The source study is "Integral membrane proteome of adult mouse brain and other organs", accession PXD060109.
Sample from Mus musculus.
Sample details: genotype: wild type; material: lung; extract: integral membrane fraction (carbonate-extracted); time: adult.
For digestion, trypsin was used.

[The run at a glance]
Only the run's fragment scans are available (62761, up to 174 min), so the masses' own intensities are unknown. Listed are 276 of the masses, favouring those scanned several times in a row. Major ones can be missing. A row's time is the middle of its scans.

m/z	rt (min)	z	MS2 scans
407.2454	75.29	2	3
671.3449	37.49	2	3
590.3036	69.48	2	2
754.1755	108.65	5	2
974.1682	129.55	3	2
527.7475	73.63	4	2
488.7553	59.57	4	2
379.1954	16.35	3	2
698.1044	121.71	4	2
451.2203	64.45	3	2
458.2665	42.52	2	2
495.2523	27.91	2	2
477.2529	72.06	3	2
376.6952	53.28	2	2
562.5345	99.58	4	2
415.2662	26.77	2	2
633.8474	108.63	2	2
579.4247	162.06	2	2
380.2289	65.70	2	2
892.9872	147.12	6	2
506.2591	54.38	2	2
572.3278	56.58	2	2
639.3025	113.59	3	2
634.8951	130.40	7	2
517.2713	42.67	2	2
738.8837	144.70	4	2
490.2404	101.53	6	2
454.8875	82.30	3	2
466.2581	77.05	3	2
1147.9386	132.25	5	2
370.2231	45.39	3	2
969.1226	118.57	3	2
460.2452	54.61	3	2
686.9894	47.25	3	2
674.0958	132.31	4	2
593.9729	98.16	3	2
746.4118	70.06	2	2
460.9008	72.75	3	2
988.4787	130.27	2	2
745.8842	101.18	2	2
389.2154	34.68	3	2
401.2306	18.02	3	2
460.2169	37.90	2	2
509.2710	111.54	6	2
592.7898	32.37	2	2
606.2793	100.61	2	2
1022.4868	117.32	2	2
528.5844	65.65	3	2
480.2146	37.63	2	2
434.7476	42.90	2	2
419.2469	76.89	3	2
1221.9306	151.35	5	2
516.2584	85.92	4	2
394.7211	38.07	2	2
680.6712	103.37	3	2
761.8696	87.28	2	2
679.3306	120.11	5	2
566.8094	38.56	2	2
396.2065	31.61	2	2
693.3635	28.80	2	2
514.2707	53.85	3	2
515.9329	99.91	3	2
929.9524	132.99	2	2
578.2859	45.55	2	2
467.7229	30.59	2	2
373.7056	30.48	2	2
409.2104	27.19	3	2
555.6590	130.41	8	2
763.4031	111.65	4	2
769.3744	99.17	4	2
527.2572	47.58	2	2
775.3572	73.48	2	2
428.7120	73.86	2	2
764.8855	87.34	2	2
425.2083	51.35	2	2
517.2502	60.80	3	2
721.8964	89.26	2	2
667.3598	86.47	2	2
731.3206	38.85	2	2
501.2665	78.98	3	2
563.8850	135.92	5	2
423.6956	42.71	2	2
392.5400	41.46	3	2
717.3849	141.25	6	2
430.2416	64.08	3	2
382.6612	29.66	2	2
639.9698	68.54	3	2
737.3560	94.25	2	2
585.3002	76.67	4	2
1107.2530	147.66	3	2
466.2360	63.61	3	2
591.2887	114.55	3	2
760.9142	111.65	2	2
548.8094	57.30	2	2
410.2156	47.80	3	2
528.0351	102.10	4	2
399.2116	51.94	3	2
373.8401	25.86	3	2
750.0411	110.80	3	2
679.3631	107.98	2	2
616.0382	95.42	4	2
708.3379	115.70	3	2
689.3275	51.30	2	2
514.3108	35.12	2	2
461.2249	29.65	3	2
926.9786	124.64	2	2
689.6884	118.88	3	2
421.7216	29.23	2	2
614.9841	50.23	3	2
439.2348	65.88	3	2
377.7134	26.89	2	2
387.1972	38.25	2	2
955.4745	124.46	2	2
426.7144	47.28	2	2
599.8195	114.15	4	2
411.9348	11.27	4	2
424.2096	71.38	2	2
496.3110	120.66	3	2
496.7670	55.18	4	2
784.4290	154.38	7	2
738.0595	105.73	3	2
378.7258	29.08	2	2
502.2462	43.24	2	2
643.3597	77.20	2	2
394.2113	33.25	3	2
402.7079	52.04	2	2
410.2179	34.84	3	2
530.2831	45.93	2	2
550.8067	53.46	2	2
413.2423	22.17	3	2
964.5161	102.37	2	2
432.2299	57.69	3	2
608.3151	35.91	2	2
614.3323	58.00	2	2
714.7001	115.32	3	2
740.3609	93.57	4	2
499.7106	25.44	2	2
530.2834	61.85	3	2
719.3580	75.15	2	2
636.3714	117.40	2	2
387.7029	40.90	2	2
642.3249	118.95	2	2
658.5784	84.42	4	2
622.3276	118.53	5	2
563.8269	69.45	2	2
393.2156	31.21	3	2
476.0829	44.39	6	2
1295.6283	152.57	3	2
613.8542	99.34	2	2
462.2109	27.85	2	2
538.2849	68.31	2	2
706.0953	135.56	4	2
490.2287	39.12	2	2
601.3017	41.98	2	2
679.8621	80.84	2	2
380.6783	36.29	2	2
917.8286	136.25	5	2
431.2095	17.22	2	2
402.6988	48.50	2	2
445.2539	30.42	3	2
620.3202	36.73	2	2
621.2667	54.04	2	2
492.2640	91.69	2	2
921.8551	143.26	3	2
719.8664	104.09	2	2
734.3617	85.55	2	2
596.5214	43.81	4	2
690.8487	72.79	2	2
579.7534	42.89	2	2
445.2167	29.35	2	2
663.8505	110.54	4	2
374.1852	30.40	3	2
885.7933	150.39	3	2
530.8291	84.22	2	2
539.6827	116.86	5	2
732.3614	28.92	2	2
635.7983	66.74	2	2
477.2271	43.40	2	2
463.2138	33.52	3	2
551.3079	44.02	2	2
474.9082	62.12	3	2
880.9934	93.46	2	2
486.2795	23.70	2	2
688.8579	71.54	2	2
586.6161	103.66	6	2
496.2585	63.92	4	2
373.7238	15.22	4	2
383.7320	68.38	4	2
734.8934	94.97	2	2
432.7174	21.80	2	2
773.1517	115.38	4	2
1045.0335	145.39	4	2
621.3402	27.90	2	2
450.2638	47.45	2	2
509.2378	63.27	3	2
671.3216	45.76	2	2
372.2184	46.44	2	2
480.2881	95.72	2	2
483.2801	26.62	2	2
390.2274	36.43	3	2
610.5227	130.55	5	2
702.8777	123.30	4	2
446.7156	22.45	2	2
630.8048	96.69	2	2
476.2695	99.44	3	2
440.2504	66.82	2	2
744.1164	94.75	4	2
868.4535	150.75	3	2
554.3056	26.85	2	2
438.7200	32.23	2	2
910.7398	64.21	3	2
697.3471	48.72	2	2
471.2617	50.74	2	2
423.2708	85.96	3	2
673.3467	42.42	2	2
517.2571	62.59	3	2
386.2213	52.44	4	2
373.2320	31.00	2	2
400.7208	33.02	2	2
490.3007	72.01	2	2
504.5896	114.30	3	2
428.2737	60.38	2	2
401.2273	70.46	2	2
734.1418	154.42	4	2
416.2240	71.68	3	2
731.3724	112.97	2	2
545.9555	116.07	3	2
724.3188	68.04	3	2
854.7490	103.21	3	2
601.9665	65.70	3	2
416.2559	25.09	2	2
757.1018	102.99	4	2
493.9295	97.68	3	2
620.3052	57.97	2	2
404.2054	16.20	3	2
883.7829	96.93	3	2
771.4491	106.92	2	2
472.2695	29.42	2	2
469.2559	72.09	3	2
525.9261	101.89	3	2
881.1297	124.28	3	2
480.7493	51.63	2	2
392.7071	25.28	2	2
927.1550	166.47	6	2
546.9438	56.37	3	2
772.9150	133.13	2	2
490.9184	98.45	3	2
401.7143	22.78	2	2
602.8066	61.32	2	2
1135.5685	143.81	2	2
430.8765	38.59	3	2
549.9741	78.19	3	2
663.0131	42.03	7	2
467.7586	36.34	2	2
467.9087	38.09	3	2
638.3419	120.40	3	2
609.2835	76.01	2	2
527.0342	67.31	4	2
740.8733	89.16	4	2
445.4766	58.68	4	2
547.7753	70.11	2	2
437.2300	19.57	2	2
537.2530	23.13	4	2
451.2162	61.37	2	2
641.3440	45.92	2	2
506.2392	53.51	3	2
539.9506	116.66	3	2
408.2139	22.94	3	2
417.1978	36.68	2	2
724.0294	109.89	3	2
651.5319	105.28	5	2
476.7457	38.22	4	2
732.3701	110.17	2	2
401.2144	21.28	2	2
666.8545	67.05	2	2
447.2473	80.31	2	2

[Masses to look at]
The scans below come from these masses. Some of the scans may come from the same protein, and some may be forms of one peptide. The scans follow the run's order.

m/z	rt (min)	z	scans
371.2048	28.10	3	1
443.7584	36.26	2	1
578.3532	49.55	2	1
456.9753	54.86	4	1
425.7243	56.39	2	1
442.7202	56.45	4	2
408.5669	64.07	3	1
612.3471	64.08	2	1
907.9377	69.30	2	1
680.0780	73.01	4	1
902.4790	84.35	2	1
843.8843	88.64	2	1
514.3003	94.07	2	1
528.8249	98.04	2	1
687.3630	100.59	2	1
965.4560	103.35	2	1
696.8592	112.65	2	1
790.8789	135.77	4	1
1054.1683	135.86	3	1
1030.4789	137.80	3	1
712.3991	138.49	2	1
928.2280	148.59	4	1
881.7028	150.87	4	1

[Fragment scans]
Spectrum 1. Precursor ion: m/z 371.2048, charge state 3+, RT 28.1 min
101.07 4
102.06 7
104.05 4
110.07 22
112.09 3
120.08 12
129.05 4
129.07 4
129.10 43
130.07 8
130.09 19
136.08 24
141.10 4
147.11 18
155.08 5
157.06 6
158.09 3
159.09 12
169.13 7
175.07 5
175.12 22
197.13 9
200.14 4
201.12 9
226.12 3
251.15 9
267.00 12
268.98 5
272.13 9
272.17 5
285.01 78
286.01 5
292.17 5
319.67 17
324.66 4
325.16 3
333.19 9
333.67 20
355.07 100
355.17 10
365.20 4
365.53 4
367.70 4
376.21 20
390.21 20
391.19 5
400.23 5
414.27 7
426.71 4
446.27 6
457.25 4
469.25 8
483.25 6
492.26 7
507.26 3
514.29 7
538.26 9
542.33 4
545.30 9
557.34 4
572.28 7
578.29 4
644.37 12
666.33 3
Assigned peaks:
- 147.11: y1+
- 333.19: y2+
- 446.27: y3+
- 292.17: y4++
- 272.13: b2+
- 400.23: b3+
- 666.33: b5+
- 333.67: b5++
- 390.21: b6++
- 483.25: b7++
- 129.10: y1-H2O+
- 130.09: y1-NH3+
- 469.25: y7-H2O++
- 324.66: b5-H2O++
- 325.16: b5-NH3++
- 365.20: prec-H2O+++
- 365.53: prec-NH3+++
- 102.06: immonium E
- 110.07: immonium H
- 112.09: immonium R-NH3
- 159.09: immonium W
Best hit: RDKEHLWK
ID confidence: 99%
Protein: NADPH--cytochrome P450 reductase (Por, P37040)

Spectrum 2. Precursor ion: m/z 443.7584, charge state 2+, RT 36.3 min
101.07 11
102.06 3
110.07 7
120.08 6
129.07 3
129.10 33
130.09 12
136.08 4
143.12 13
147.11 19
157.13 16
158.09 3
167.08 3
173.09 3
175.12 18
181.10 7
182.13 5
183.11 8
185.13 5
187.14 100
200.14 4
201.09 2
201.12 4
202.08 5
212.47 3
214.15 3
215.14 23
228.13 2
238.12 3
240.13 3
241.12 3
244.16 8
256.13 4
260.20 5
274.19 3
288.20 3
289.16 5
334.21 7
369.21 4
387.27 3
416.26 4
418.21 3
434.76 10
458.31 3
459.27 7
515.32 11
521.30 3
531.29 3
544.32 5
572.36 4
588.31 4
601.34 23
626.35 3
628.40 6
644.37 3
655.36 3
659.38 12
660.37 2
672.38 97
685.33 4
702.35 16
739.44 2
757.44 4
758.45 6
Assigned peaks:
- 175.12: y1+
- 288.20: y2+
- 416.26: y3+
- 544.32: y4+
- 601.34: y5+
- 672.38: y6+
- 215.14: b2+
- 158.09: y1-NH3+
- 655.36: y6-NH3+
- 187.14: a2+
- 434.76: prec-H2O++
- 129.07: int(AG)
- 157.13: int(LA-CO)
- 185.13: int(LA)
- 101.07: immonium Q
Best hit: TLAGQQIR
ID confidence: 99%
Protein: Aldehyde oxidase 3 (Aox3, G3X982)
Likely interfering peptide: KELPSALK (2+), giving y1+ 147.11, y2+ 260.20, y5+ 515.32, b6+ 626.35, y6+ 628.40, b7+ 739.44, y7+ 757.44

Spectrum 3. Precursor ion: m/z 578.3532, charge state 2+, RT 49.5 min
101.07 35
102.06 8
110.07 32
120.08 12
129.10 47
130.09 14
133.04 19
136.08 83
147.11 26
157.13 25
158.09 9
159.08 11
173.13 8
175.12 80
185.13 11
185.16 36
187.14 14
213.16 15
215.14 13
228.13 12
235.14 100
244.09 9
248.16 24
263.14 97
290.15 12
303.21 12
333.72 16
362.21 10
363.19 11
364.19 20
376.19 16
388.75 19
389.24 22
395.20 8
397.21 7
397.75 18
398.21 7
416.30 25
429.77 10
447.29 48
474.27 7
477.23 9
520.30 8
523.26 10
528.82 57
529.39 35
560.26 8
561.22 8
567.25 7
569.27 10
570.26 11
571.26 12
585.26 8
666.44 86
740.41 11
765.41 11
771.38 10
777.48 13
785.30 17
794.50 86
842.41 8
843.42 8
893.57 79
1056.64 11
Assigned peaks:
- 175.12: y1+
- 303.21: y2+
- 416.30: y3+
- 529.39: y4+
- 666.44: y5+
- 333.72: y5++
- 794.50: y6+
- 397.75: y6++
- 893.57: y7+
- 447.29: y7++
- 528.82: y8++
- 263.14: b2+
- 740.41: b6+
- 158.09: y1-NH3+
- 777.48: y6-NH3+
- 389.24: y6-NH3++
- 235.14: a2+
- 228.13: int(VQ)
- 101.07: immonium Q
- 110.07: immonium H
- 136.08: immonium Y
Best hit: VYVQHLLKR
ID confidence: 99%
Protein: NADPH--cytochrome P450 reductase (Por, P37040)

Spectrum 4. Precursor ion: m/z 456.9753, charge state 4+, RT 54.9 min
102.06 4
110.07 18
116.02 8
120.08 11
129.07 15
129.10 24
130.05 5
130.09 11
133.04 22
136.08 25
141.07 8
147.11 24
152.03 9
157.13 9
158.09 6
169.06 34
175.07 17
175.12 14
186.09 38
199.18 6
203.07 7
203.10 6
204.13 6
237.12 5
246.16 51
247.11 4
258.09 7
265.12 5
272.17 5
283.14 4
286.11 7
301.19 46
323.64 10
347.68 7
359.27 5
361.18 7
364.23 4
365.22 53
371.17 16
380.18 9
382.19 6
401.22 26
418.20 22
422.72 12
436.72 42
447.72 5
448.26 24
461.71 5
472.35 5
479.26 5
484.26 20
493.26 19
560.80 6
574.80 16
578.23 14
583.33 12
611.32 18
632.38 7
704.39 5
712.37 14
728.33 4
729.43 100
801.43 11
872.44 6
Assigned peaks:
- 175.12: y1+
- 246.16: y2+
- 361.18: y3+
- 418.20: y4+
- 578.23: y5+
- 364.23: b3+
- 872.44: b8+
- 436.72: b8++
- 493.26: b9++
- 574.80: b10++
- 158.09: y1-NH3+
- 484.26: b9-H2O++
- 199.18: a2+
- 186.09: int(GGA)
- 102.06: immonium E
- 110.07: immonium H
- 133.04: immonium C(cam)
- 136.08: immonium Y
Best hit: LIHEGGAH(+57.02)IYVC(+57.02)GDAR
ID confidence: 50%
Also possible: LIHE(+57.02)GGAHIYVC(+57.02)GDAR, probability 5%; (+57.02)-LIHEGGAHIYVC(+57.02)GDAR, probability 5%; LIH(+57.02)EGGAHIYVC(+57.02)GDAR, probability 5%; other, probability 35%
Protein: NADPH--cytochrome P450 reductase (Por, P37040), if the peptide is right

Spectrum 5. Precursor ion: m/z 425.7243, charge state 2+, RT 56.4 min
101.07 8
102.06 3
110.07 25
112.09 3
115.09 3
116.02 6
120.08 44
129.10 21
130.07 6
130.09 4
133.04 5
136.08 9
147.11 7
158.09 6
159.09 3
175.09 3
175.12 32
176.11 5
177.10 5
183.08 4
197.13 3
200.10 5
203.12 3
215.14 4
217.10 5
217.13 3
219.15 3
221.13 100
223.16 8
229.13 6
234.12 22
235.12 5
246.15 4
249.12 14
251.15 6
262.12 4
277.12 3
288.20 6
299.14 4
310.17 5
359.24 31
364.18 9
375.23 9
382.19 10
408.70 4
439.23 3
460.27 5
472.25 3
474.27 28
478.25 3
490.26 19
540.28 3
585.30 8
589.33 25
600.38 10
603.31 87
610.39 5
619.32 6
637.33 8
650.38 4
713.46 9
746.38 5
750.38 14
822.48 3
Assigned peaks:
- 175.12: y1+
- 375.23: y3+
- 490.26: y4+
- 589.33: y5+
- 262.12: b2+
- 158.09: y1-NH3+
- 472.25: y4-H2O+
- 234.12: a2+
- 112.09: immonium R-NH3
- 120.08: immonium F
Best hit: NFVDTVR
ID confidence: 98%
Protein: Solute carrier family 12 member 7 (Slc12a7, Q9WVL3)
Likely interfering peptide: TFEDIAR (2+), giving y2+ 246.15, b2+ 249.12, y3+ 359.24, y4+ 474.27, y5+ 603.31, y6+ 750.38

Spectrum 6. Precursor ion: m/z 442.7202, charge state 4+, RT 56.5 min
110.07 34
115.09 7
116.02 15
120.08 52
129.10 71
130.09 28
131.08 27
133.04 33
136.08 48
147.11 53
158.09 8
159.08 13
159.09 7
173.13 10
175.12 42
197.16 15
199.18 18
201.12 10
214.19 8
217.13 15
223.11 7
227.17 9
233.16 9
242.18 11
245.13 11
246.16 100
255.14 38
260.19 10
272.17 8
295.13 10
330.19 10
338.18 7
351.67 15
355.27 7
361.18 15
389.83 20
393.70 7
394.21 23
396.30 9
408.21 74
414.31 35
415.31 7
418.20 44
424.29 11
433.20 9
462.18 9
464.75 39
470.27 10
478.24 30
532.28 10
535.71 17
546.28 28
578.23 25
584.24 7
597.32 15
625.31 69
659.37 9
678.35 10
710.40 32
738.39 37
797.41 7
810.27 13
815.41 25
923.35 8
Assigned peaks:
- 175.12: y1+
- 246.16: y2+
- 361.18: y3+
- 418.20: y4+
- 578.23: y5+
- 227.17: b2+
- 678.35: b7+
- 815.41: b8+
- 408.21: b8++
- 464.75: b9++
- 546.28: b10++
- 158.09: y1-NH3+
- 532.28: b5-H2O+
- 797.41: b8-H2O+
- 199.18: a2+
- 110.07: immonium H
- 133.04: immonium C(cam)
- 136.08: immonium Y
Best hit: LIHEGGAHIYVC(+57.02)GDAR
ID confidence: 99%
Protein: NADPH--cytochrome P450 reductase (Por, P37040)

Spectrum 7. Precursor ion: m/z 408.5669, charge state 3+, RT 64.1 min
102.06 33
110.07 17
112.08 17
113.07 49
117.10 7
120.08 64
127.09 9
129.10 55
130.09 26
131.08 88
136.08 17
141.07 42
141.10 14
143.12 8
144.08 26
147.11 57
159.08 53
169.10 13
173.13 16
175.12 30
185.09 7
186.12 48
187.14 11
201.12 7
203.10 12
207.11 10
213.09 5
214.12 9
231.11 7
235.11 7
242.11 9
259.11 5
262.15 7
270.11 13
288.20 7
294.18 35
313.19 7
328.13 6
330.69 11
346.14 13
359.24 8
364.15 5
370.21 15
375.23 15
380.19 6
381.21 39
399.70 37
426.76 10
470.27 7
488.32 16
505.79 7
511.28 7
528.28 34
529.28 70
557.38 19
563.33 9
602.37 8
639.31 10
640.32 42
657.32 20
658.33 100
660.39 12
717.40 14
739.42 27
Assigned peaks:
- 175.12: y1+
- 262.15: y2+
- 375.23: y3+
- 488.32: y4+
- 313.19: y5++
- 739.42: y7+
- 370.21: y7++
- 426.76: y8++
- 470.27: y9++
- 505.79: y10++
- 214.12: b2+
- 186.12: a2+
- 110.07: immonium H
Best hit: NVASLGGHIISR
ID confidence: 99%
Protein: Aldehyde oxidase 3 (Aox3, G3X982)

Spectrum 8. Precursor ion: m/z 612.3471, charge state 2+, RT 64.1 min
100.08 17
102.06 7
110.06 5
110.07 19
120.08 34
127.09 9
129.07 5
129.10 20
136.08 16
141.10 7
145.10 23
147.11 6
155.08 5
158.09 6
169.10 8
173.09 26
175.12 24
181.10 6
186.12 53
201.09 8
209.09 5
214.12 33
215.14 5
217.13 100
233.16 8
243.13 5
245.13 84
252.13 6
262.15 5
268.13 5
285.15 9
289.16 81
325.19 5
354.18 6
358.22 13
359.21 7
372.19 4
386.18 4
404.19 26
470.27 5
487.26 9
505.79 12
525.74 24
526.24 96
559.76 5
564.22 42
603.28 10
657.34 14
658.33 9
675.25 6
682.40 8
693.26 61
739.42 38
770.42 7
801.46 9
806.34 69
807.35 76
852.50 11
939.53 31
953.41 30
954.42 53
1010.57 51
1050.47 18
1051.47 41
The same neutral mass as scan 7, in a different charge state and at about the same time. Recurring here: that scan's b2+, y1+, y2+, y7+, y9++ and y10++.
Assigned peaks:
- 175.12: y1+
- 262.15: y2+
- 682.40: y6+
- 739.42: y7+
- 852.50: y8+
- 939.53: y9+
- 470.27: y9++
- 1010.57: y10+
- 505.79: y10++
- 214.12: b2+
- 285.15: b3+
- 372.19: b4+
- 158.09: y1-NH3+
- 268.13: b3-NH3+
- 354.18: b4-H2O+
- 186.12: a2+
- 110.07: immonium H
Best hit: NVASLGGHIISR
ID confidence: 99%
Protein: Aldehyde oxidase 3 (Aox3, G3X982)

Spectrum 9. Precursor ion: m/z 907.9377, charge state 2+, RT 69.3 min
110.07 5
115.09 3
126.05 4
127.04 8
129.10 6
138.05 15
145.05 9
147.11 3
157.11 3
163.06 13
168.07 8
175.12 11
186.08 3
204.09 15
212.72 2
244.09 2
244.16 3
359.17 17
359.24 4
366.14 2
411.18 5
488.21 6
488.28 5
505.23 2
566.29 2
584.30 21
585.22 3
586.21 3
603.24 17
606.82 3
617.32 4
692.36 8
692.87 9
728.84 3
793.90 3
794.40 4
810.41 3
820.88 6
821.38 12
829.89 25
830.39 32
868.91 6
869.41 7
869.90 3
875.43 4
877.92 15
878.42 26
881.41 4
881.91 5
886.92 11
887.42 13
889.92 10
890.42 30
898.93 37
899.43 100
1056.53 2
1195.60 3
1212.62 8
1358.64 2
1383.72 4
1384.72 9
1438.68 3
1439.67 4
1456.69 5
Assigned peaks:
- 175.12: y1+
- 359.24: y3+
- 488.28: y4+
- 617.32: y5+
- 1212.62: y9+
- 606.82: y9++
- 1456.69: y11+
- 829.89: y13++
- 359.17: b3+
- 488.21: b4+
- 603.24: b5+
- 820.88: b13++
- 157.11: y1-H2O+
- 1195.60: y9-NH3+
- 1438.68: y11-H2O+
- 1439.67: y11-NH3+
- 821.38: y13-NH3++
- 585.22: b5-H2O+
- 586.21: b5-NH3+
- 898.93: prec-H2O++
- 899.43: prec-NH3++
- 830.39: y13++ iso1
Best hit: RSDEDYLYREELAR
ID confidence: 99%
Protein: NADPH--cytochrome P450 reductase (Por, P37040)

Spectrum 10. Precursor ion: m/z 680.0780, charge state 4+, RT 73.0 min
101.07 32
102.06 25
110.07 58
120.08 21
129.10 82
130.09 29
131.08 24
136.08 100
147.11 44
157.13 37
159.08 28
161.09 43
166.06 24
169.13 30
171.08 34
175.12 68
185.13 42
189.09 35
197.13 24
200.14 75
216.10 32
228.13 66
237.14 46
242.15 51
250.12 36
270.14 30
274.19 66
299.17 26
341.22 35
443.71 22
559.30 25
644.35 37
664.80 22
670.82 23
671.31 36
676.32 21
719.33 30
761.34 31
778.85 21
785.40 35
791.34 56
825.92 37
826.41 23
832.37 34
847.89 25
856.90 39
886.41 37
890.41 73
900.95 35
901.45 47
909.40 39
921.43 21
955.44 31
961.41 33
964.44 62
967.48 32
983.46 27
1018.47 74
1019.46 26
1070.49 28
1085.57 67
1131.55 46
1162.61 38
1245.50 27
Assigned peaks:
- 175.12: y1+
- 664.80: y10++
- 778.85: y12++
- 856.90: y14++
- 964.44: y16++
- 185.13: b2+
- 299.17: b3+
- 847.89: y14-H2O++
- 955.44: y16-H2O++
- 157.13: a2+
- 101.07: immonium Q
- 102.06: immonium E
- 110.07: immonium H
- 136.08: immonium Y
Best hit: LANYTNLSQGVVEHEEDEDSRRR
ID confidence: 90%
Protein: Solute carrier family 12 member 7 (Slc12a7, Q9WVL3)

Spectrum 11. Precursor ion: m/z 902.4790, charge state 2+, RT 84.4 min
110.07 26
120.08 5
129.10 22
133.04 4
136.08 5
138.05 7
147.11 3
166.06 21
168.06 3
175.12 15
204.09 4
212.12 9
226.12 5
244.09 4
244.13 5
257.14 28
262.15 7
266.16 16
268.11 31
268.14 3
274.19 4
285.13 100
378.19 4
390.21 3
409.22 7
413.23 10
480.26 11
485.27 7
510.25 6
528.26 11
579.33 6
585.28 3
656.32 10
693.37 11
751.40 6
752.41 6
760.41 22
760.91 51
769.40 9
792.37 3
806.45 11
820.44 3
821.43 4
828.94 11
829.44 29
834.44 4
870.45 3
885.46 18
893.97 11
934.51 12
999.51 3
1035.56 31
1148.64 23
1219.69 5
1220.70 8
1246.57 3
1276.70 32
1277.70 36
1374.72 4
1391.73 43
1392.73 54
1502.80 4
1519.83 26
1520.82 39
Assigned peaks:
- 175.12: y1+
- 262.15: y2+
- 409.22: y3+
- 480.26: y4+
- 579.33: y5+
- 693.37: y6+
- 806.45: y7+
- 934.51: y8+
- 1035.56: y9+
- 1148.64: y10+
- 1219.69: y11+
- 1276.70: y12+
- 1391.73: y13+
- 1519.83: y14+
- 760.41: y14++
- 828.94: y15++
- 285.13: b2+
- 413.23: b3+
- 528.26: b4+
- 585.28: b5+
- 656.32: b6+
- 769.40: b7+
- 870.45: b8+
- 1502.80: y14-NH3+
- 820.44: y15-NH3++
- 510.25: b4-H2O+
- 257.14: a2+
- 893.97: prec-NH3++
- 244.09: int(DGA)
- 244.13: int(KD)
- 266.16: int(HK)
- 110.07: immonium H
- 120.08: immonium F
- 1277.70: y12+ iso1
- 1392.73: y13+ iso1
- 1520.82: y14+ iso1
Best hit: FHKDGALTQLNVAFSR
ID confidence: 99%
Protein: NADPH--cytochrome P450 reductase (Por, P37040)

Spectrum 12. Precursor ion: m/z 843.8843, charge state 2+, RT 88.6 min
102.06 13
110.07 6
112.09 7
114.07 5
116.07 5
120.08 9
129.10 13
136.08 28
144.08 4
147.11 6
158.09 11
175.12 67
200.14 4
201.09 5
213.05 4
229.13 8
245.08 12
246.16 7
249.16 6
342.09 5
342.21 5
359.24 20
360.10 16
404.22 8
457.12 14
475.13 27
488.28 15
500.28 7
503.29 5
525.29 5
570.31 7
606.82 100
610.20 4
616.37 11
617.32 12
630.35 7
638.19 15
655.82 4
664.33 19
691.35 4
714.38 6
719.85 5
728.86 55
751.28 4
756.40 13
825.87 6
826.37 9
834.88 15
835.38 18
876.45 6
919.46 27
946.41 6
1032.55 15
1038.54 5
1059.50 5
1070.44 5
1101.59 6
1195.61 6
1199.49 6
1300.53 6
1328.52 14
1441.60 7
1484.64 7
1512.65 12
Relative to scan 9, this peptide measures about 128.11 Da lighter. Shared peaks include that scan's y1+, y3+, y4+, y5+ and y9++. Moved by the same mass: that scan's b4+ to 360.10 (b3+ here), b5+ to 475.13 (b4+ here).
Assigned peaks:
- 175.12: y1+
- 246.16: y2+
- 359.24: y3+
- 488.28: y4+
- 617.32: y5+
- 525.29: y8++
- 606.82: y9++
- 664.33: y10++
- 728.86: y11++
- 360.10: b3+
- 475.13: b4+
- 638.19: b5+
- 751.28: b6+
- 1070.44: b8+
- 1199.49: b9+
- 1328.52: b10+
- 1441.60: b11+
- 1512.65: b12+
- 158.09: y1-NH3+
- 229.13: y2-NH3+
- 342.21: y3-NH3+
- 756.40: y6-NH3+
- 919.46: y7-NH3+
- 1032.55: y8-NH3+
- 1195.61: y9-NH3+
- 655.82: y10-NH3++
- 719.85: y11-H2O++
- 213.05: b2-H2O+
- 342.09: b3-H2O+
- 457.12: b4-H2O+
- 610.20: a5+
- 1300.53: a10+
- 834.88: prec-H2O++
- 835.38: prec-NH3++
- 245.08: int(DE)
- 102.06: immonium E
- 112.09: immonium R-NH3
- 136.08: immonium Y
Best hit: (+27.99)-SDEDYLYREELAR
ID confidence: 85%
Also possible: other, probability 15%
Protein: NADPH--cytochrome P450 reductase (Por, P37040)

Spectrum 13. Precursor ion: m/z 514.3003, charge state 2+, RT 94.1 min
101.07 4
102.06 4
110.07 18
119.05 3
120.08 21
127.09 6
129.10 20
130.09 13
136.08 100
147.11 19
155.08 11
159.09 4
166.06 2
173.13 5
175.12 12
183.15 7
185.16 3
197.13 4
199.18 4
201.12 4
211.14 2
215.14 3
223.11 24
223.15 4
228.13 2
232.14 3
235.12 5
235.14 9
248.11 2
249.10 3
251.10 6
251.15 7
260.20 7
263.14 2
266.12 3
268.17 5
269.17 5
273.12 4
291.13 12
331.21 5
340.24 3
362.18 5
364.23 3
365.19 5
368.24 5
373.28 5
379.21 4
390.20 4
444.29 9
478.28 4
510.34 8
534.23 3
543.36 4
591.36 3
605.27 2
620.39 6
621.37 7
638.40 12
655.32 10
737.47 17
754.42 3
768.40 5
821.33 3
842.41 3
Assigned peaks:
- 147.11: y1+
- 260.20: y2+
- 373.28: y3+
- 510.34: y4+
- 638.40: y5+
- 737.47: y6+
- 291.13: b2+
- 390.20: b3+
- 655.32: b5+
- 768.40: b6+
- 129.10: y1-H2O+
- 130.09: y1-NH3+
- 621.37: y5-NH3+
- 273.12: b2-H2O+
- 263.14: a2+
- 223.15: int(HL-CO)
- 228.13: int(VQ)
- 251.15: int(HL)
- 266.12: int(QH)
- 364.23: int(HLL)
- 365.19: int(VQH)
- 379.21: int(QHL)
- 101.07: immonium Q
- 110.07: immonium H
- 136.08: immonium Y
Best hit: (+27.99)-VYVQHLLK
ID confidence: 85%
Also possible: other, probability 15%
Protein: NADPH--cytochrome P450 reductase (Por, P37040)

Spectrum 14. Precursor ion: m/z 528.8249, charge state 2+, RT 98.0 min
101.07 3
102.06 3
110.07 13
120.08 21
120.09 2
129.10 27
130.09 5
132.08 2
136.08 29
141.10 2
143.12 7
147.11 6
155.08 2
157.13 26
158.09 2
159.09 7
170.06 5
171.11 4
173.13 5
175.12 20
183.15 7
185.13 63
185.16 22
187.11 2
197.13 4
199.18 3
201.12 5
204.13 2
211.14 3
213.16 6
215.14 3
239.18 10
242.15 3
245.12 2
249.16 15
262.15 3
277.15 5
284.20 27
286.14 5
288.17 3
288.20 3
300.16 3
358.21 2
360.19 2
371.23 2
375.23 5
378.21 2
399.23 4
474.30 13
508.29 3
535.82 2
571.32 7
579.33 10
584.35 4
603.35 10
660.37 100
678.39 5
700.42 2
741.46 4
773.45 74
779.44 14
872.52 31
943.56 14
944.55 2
Assigned peaks:
- 175.12: y1+
- 262.15: y2+
- 375.23: y3+
- 474.30: y4+
- 603.35: y5+
- 660.37: y6+
- 773.45: y7+
- 872.52: y8+
- 943.56: y9+
- 185.13: b2+
- 284.20: b3+
- 158.09: y1-NH3+
- 245.12: y2-NH3+
- 358.21: y3-NH3+
- 157.13: a2+
- 143.12: int(AV-CO)
- 171.11: int(AV)
- 173.13: int(LS-CO)
- 185.16: int(VI-CO)
- 201.12: int(LS)
- 213.16: int(VI)
- 286.14: int(GEV)
- 300.16: int(IGE)
- 399.23: int(VIGE)
- 102.06: immonium E
Best hit: LAVIGEVLSR
ID confidence: 99%
Protein: Mitofusin-1 (Mfn1, Q811U4)

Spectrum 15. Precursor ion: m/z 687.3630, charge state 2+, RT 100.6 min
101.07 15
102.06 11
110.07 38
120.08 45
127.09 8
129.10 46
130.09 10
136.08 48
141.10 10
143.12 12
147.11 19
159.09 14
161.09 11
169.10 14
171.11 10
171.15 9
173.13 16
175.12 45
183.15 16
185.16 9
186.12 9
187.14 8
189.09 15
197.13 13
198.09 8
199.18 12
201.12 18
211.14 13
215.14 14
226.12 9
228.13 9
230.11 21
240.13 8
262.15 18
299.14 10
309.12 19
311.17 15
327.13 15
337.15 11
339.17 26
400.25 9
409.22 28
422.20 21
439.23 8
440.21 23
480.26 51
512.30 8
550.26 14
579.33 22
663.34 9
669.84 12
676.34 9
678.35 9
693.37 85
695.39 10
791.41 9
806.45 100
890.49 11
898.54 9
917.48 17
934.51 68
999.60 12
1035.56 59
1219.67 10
Against scan 11, the neutral mass is about 430.23 Da lighter. Shared peaks include scan 11's y3+, y4+, y5+, y6+, y7+, y8+, y9+ and y11+. Shifted by that mass: scan 11's b7+ to 339.17 (b4+ here), b8+ to 440.21 (b5+ here).
Assigned peaks:
- 175.12: y1+
- 262.15: y2+
- 409.22: y3+
- 480.26: y4+
- 579.33: y5+
- 693.37: y6+
- 806.45: y7+
- 934.51: y8+
- 1035.56: y9+
- 1219.67: y11+
- 339.17: b4+
- 440.21: b5+
- 676.34: y6-NH3+
- 917.48: y8-NH3+
- 422.20: b5-H2O+
- 550.26: b6-H2O+
- 198.09: a3+
- 311.17: a4+
- 678.35: prec-H2O++
- 143.12: int(VA-CO)
- 171.11: int(VA)
- 187.14: int(LT-CO)
- 197.13: int(LT-H2O)
- 215.14: int(LT)
- 228.13: int(LN)
- 230.11: int(TQ)
- 101.07: immonium Q
- 120.08: immonium F
Best hit: D(-18.01)GALTQLNVAFSR
ID confidence: 85%
Also possible: other, probability 15%
Protein: NADPH--cytochrome P450 reductase (Por, P37040)

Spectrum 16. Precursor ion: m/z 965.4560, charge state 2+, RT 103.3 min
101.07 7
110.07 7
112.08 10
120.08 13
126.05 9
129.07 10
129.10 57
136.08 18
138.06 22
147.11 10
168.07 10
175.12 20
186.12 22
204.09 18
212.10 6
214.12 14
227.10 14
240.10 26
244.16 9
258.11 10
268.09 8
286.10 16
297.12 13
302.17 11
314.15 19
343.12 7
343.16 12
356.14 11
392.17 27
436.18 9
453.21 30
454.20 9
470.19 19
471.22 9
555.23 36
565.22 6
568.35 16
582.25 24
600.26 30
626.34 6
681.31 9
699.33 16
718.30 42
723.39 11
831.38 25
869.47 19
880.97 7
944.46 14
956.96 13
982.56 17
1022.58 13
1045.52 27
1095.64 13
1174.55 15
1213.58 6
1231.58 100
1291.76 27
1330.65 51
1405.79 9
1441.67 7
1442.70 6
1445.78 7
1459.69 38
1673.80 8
Assigned peaks:
- 175.12: y1+
- 392.17: y3+
- 555.23: y4+
- 718.30: y5+
- 831.38: y6+
- 944.46: y7+
- 1045.52: y8+
- 1174.55: y9+
- 1231.58: y10+
- 1330.65: y11+
- 1459.69: y12+
- 258.11: b2+
- 471.22: b4+
- 600.26: b5+
- 699.33: b6+
- 1441.67: y12-H2O+
- 240.10: b2-H2O+
- 297.12: b3-H2O+
- 453.21: b4-H2O+
- 454.20: b4-NH3+
- 582.25: b5-H2O+
- 681.31: b6-H2O+
- 186.12: int(GK(+27.99)-CO)
- 214.12: int(GK(+27.99))
- 343.16: int(GK(+27.99)E)
- 101.07: immonium Q
- 136.08: immonium Y
Best hit: EQGK(+27.99)EVGETLLYYGC(+57.02)R
ID confidence: 60%
Also possible: (+27.99)-EQGKEVGETLLYYGC(+57.02)R, probability 25%
Protein: NADPH--cytochrome P450 reductase (Por, P37040)

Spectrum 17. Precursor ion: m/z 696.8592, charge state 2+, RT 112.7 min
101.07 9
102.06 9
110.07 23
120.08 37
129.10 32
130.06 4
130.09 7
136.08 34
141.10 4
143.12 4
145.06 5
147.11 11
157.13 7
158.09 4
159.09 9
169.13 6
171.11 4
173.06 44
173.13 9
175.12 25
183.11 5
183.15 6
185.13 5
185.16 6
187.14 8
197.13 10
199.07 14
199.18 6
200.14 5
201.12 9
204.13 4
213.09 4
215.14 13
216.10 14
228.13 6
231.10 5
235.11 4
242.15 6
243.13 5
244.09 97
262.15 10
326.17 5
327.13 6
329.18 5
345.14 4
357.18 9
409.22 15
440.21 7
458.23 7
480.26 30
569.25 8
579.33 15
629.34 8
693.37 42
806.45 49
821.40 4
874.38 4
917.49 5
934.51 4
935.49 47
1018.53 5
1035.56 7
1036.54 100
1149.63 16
Against scan 15, this peptide measures about 18.99 Da heavier. Recurring here: scan 15's y1+, y2+, y3+, y4+, y5+, y6+ and y7+.
Assigned peaks:
- 175.12: y1+
- 262.15: y2+
- 409.22: y3+
- 480.26: y4+
- 579.33: y5+
- 693.37: y6+
- 806.45: y7+
- 935.49: y8+
- 1036.54: y9+
- 1149.63: y10+
- 173.06: b2+
- 244.09: b3+
- 357.18: b4+
- 458.23: b5+
- 158.09: y1-NH3+
- 917.49: y8-H2O+
- 1018.53: y9-H2O+
- 440.21: b5-H2O+
- 569.25: b6-H2O+
- 145.06: a2+
- 216.10: a3+
- 329.18: a4+
- 143.12: int(VA-CO)
- 157.13: int(AL-CO)
- 171.11: int(VA)
- 185.13: int(AL)
- 187.14: int(LT-CO)
- 197.13: int(LT-H2O)
- 200.14: int(LN-CO)
- 213.09: int(TQ(+0.98)-H2O)
- 215.14: int(LT)
- 228.13: int(LN)
- 231.10: int(TQ(+0.98))
- 235.11: int(FS)
- 242.15: int(GAL)
- 243.13: int(Q(+0.98)L)
- 120.08: immonium F
Best hit: DGALTQ(+0.98)LNVAFSR
ID confidence: 99%
Protein: NADPH--cytochrome P450 reductase (Por, P37040)

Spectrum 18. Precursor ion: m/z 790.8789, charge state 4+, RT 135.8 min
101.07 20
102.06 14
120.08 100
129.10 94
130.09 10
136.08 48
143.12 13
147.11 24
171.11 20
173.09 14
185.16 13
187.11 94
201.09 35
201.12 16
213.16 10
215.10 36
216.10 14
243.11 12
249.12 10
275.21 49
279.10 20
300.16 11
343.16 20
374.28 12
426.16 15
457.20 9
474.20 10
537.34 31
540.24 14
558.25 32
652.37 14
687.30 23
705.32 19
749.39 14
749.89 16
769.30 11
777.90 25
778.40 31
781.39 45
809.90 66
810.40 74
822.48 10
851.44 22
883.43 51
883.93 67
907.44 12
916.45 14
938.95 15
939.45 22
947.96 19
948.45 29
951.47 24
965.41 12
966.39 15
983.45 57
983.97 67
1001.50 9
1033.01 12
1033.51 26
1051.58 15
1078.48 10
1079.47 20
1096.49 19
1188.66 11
Assigned peaks:
- 147.11: y1+
- 275.21: y2+
- 374.28: y3+
- 537.34: y4+
- 652.37: y5+
- 822.48: y7+
- 1051.58: y9+
- 781.39: y13++
- 809.90: y14++
- 883.43: y15++
- 947.96: y16++
- 1033.01: y18++
- 215.10: b2+
- 343.16: b3+
- 457.20: b4+
- 558.25: b5+
- 705.32: b6+
- 1096.49: b9+
- 129.10: y1-H2O+
- 130.09: y1-NH3+
- 749.39: y13-CH4SO++
- 777.90: y14-CH4SO++
- 851.44: y15-CH4SO++
- 938.95: y16-H2O++
- 939.45: y16-NH3++
- 540.24: b5-H2O+
- 687.30: b6-H2O+
- 965.41: b8-H2O+
- 966.39: b8-NH3+
- 1078.48: b9-H2O+
- 1079.47: b9-NH3+
- 187.11: a2+
- 143.12: int(VA-CO)
- 171.11: int(VA)
- 173.09: int(AE-CO)
- 185.16: int(IV-CO)
- 201.09: int(AE)
- 213.16: int(IV)
- 216.10: int(NT)
- 243.11: int(QN)
- 249.12: int(TF)
- 279.10: int(YD)
- 300.16: int(VAE)
- 426.16: int(FYD)
- 101.07: immonium Q
- 102.06: immonium E
- 120.08: immonium F
- 136.08: immonium Y
- 749.89: y13-CH4SO++ iso1
- 778.40: y14-CH4SO++ iso1
- 810.40: y14++ iso1
- 883.93: y15++ iso1
- 948.45: y16++ iso1
- 1033.51: y18++ iso1
Best hit: DVQNTFYDIVAEFGPM(+15.99)EHTQAVDYVKK
ID confidence: 99%
Protein: NADPH--cytochrome P450 reductase (Por, P37040)

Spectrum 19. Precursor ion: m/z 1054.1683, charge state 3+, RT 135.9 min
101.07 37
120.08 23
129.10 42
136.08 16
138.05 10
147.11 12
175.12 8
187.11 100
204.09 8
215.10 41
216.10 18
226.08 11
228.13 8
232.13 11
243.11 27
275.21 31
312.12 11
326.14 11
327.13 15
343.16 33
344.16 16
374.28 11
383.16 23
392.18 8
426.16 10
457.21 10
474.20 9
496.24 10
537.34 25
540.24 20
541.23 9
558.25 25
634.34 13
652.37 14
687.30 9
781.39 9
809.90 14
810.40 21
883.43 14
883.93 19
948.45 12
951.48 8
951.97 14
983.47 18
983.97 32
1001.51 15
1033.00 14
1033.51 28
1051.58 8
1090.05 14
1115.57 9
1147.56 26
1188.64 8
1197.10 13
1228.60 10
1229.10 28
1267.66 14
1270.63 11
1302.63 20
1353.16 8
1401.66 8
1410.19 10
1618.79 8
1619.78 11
Same neutral mass as scan 18, at another charge and at about the same time. The peaks in common include that scan's y3+, y4+, y5+, y9+, y13++, y14++, y15++ and y18++.
Assigned peaks:
- 147.11: y1+
- 275.21: y2+
- 374.28: y3+
- 537.34: y4+
- 652.37: y5+
- 1051.58: y9+
- 1188.64: y10+
- 781.39: y13++
- 1618.79: y14+
- 809.90: y14++
- 883.43: y15++
- 983.47: y17++
- 1033.00: y18++
- 1228.60: y21++
- 215.10: b2+
- 343.16: b3+
- 457.21: b4+
- 558.25: b5+
- 129.10: y1-H2O+
- 951.48: y17-CH4SO++
- 540.24: b5-H2O+
- 187.11: a2+
- 216.10: int(NT)
- 228.13: int(VQ)
- 243.11: int(QN)
- 326.14: int(QNT-H2O)
- 344.16: int(QNT)
- 392.18: int(YDI)
- 101.07: immonium Q
- 120.08: immonium F
- 136.08: immonium Y
- 810.40: y14++ iso1
- 883.93: y15++ iso1
- 951.97: y17-CH4SO++ iso1
- 983.97: y17++ iso1
- 1033.51: y18++ iso1
- 1229.10: y21++ iso1
- 1619.78: y14+ iso1
Best hit: DVQNTFYDIVAEFGPM(+15.99)EHTQAVDYVKK
ID confidence: 99%
Protein: NADPH--cytochrome P450 reductase (Por, P37040)

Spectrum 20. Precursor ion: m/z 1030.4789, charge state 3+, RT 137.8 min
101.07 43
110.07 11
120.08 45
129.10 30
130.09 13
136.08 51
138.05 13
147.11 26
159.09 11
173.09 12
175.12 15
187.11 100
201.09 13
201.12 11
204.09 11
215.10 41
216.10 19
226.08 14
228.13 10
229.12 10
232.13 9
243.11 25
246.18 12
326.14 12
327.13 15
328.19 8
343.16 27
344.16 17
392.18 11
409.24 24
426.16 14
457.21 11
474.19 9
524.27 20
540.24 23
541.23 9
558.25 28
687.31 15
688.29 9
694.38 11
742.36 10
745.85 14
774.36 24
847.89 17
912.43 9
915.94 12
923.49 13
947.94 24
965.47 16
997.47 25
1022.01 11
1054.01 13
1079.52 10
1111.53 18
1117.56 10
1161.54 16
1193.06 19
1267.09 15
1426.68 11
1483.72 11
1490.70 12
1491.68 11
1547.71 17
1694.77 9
Relative to scan 19, the neutral mass is about 71.07 Da lighter. The peaks in common include that scan's b2+, b3+, b4+, b5+ and y1+. Moved by the same mass, divided by the ion's charge: scan 19's y10+ to 1117.56 (y9+ here), y13++ to 745.85 (y12++ here), y14+ to 1547.71 (y13+ here), y14++ to 774.36 (y13++ here), y15++ to 847.89 (y14++ here).
Assigned peaks:
- 147.11: y1+
- 246.18: y2+
- 409.24: y3+
- 524.27: y4+
- 694.38: y6+
- 923.49: y8+
- 1117.56: y9+
- 1490.70: y12+
- 745.85: y12++
- 1547.71: y13+
- 774.36: y13++
- 1694.77: y14+
- 847.89: y14++
- 912.43: y15++
- 947.94: y16++
- 997.47: y17++
- 1054.01: y18++
- 1111.53: y19++
- 1193.06: y20++
- 215.10: b2+
- 343.16: b3+
- 457.21: b4+
- 558.25: b5+
- 129.10: y1-H2O+
- 130.09: y1-NH3+
- 1483.72: y13-CH4SO+
- 742.36: y13-CH4SO++
- 915.94: y16-CH4SO++
- 965.47: y17-CH4SO++
- 1022.01: y18-CH4SO++
- 1079.52: y19-CH4SO++
- 540.24: b5-H2O+
- 541.23: b5-NH3+
- 687.31: b6-H2O+
- 688.29: b6-NH3+
- 187.11: a2+
- 173.09: int(AE-CO)
- 201.09: int(AE)
- 201.12: int(DI-CO)
- 216.10: int(NT)
- 228.13: int(VQ)
- 229.12: int(DI)
- 243.11: int(QN)
- 328.19: int(DIV)
- 344.16: int(QNT)
- 392.18: int(YDI)
- 426.16: int(FYD)
- 101.07: immonium Q
- 110.07: immonium H
- 120.08: immonium F
- 136.08: immonium Y
Best hit: DVQNTFYDIVAEFGPM(+15.99)EH(+57.02)TQAVDYVK
ID confidence: 70%
Also possible: DVQNTFYDIVAEFGP(+15.99)MEH(+57.02)TQAVDYVK, probability 20%
Protein: NADPH--cytochrome P450 reductase (Por, P37040)

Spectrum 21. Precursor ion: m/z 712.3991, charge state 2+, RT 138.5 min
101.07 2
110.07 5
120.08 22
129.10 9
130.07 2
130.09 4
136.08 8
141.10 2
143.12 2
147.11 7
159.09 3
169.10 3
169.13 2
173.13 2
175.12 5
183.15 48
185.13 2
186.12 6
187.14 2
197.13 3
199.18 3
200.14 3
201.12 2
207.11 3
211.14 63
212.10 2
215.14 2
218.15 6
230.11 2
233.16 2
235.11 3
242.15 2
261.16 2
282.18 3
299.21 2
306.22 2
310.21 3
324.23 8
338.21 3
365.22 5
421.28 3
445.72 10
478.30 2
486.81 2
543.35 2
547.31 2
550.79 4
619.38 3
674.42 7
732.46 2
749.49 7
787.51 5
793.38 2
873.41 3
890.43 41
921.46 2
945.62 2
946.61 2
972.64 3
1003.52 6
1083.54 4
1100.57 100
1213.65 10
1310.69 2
Assigned peaks: -
Best hit: unidentified

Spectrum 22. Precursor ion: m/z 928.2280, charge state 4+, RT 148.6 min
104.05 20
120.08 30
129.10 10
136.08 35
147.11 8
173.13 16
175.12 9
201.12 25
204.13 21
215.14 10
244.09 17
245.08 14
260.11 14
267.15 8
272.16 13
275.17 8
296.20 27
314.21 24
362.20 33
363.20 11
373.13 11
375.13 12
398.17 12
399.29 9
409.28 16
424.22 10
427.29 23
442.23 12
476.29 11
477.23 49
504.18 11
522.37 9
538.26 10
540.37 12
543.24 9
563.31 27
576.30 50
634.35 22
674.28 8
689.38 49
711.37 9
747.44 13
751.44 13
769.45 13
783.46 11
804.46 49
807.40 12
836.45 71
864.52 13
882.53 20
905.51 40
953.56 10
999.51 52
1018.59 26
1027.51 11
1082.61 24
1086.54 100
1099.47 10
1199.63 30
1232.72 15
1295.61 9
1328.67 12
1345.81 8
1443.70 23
Assigned peaks:
- 175.12: y1+
- 363.20: y3+
- 476.29: y4+
- 563.31: y5+
- 634.35: y6+
- 747.44: y7+
- 804.46: y8+
- 905.51: y9+
- 1018.59: y10+
- 1232.72: y12+
- 1345.81: y13+
- 201.12: b2+
- 272.16: b3+
- 1027.51: b11+
- 442.23: b5-H2O+
- 711.37: b8-H2O+
- 173.13: a2+
- 398.17: int(APDN)
- 538.26: int(PSNPAA)
- 104.05: immonium M
Best hit: SLASTPTAPSNPAAPDNAAQEELMITLITGLASLTSR
ID confidence: 90%
Protein: Mitofusin-1 (Mfn1, Q811U4)
Likely interfering peptide: LSILLDQVAEMQDELSYFLVDSAGK (3+), giving y1+ 147.11, y2+ 204.13, y3+ 275.17, b3+ 314.21, y4+ 362.20, b4+ 427.29, y5+ 477.23, b5+ 540.37, y6+ 576.30, y7+ 689.38, b7+ 783.46, y8+ 836.45, b8+ 882.53, y9+ 999.51, b10+ 1082.61, y10+ 1086.54, y11+ 1199.63, y12+ 1328.67, y13+ 1443.70

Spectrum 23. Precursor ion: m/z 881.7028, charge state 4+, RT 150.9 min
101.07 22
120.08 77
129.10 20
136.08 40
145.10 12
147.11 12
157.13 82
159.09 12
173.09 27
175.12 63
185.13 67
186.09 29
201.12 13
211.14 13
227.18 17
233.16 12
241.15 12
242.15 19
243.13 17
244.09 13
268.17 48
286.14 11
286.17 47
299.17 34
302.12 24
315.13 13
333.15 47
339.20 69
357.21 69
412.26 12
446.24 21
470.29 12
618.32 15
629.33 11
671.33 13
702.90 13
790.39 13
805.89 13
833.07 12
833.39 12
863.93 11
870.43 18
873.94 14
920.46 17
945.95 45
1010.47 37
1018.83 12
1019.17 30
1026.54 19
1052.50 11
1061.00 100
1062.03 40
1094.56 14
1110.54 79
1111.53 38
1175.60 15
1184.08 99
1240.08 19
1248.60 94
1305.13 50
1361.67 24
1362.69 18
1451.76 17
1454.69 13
Assigned peaks:
- 175.12: y1+
- 629.33: y5+
- 873.94: y14++
- 945.95: y16++
- 1010.47: y17++
- 1061.00: y18++
- 1110.54: y19++
- 1184.08: y20++
- 1248.60: y21++
- 1305.13: y22++
- 870.43: y22+++
- 1361.67: y23++
- 1018.83: y26+++
- 185.13: b2+
- 286.17: b3+
- 357.21: b4+
- 470.29: b5+
- 1052.50: y18-NH3++
- 1240.08: y21-NH3++
- 268.17: b3-H2O+
- 339.20: b4-H2O+
- 157.13: a2+
- 145.10: int(TA-CO)
- 173.09: int(TA)
- 186.09: int(GQ)
- 201.12: int(VT)
- 227.18: int(LL)
- 243.13: int(LE)
- 333.15: int(FGQ)
- 446.24: int(IFGQ)
- 101.07: immonium Q
- 120.08: immonium F
- 136.08: immonium Y
- 1019.17: y26+++ iso1
Best hit: AITAIFGQLLEFVTEGSHFVEATYRNPELDR
ID confidence: 99%
Protein: Mitofusin-1 (Mfn1, Q811U4)
Likely interfering peptide: ALGGIGPVDLLVNNAALVIM(+15.99)QPFLEVTKEAFDR (4+), giving b3+ 242.15, b4+ 299.17, b5+ 412.26, y12+ 1451.76

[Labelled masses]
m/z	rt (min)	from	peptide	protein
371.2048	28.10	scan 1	RDKEHLWK	Por
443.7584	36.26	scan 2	TLAGQQIR	Aox3
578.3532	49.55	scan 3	VYVQHLLKR	Por
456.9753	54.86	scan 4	LIHEGGAH(+57.02)IYVC(+57.02)GDAR (uncertain)	Por, if the peptide is right
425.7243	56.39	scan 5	NFVDTVR	Slc12a7
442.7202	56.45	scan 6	LIHEGGAHIYVC(+57.02)GDAR	Por
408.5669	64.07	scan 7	NVASLGGHIISR	Aox3
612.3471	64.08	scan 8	NVASLGGHIISR	Aox3
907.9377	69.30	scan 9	RSDEDYLYREELAR	Por
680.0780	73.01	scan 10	LANYTNLSQGVVEHEEDEDSRRR	Slc12a7
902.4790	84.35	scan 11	FHKDGALTQLNVAFSR	Por
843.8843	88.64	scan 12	(+27.99)-SDEDYLYREELAR	Por
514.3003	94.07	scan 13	(+27.99)-VYVQHLLK	Por
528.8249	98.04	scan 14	LAVIGEVLSR	Mfn1
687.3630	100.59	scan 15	D(-18.01)GALTQLNVAFSR	Por
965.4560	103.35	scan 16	EQGK(+27.99)EVGETLLYYGC(+57.02)R (site uncertain)	Por
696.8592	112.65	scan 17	DGALTQ(+0.98)LNVAFSR	Por
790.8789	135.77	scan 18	DVQNTFYDIVAEFGPM(+15.99)EHTQAVDYVKK	Por
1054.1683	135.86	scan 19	DVQNTFYDIVAEFGPM(+15.99)EHTQAVDYVKK	Por
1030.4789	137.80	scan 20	DVQNTFYDIVAEFGPM(+15.99)EH(+57.02)TQAVDYVK (site uncertain)	Por
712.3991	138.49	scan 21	no label	-
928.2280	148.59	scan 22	SLASTPTAPSNPAAPDNAAQEELMITLITGLASLTSR	Mfn1
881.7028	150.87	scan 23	AITAIFGQLLEFVTEGSHFVEATYRNPELDR	Mfn1

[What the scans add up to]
- Scans 1, 3, 6, 9, 11, 12, 13, 15, 16, 17, 18, 19 and 20: 11 peptides of NADPH--cytochrome P450 reductase (Por, P37040). These scans cover residues 552-597, 603-634 and 639-665 of its 678 residues. Scan 4 may belong here too.
- Scans 2, 7 and 8: 2 peptides of Aldehyde oxidase 3 (Aox3, G3X982). These scans cover residues 343-362 of its 1335 residues.
- Scans 5 and 10: 2 peptides of Solute carrier family 12 member 7 (Slc12a7, Q9WVL3). These scans cover residues 89-111 and 810-816 of its 1083 residues.
- Scans 14, 22 and 23: 3 peptides of Mitofusin-1 (Mfn1, Q811U4). These scans cover residues 17-47, 64-73 and 558-594 of its 741 residues.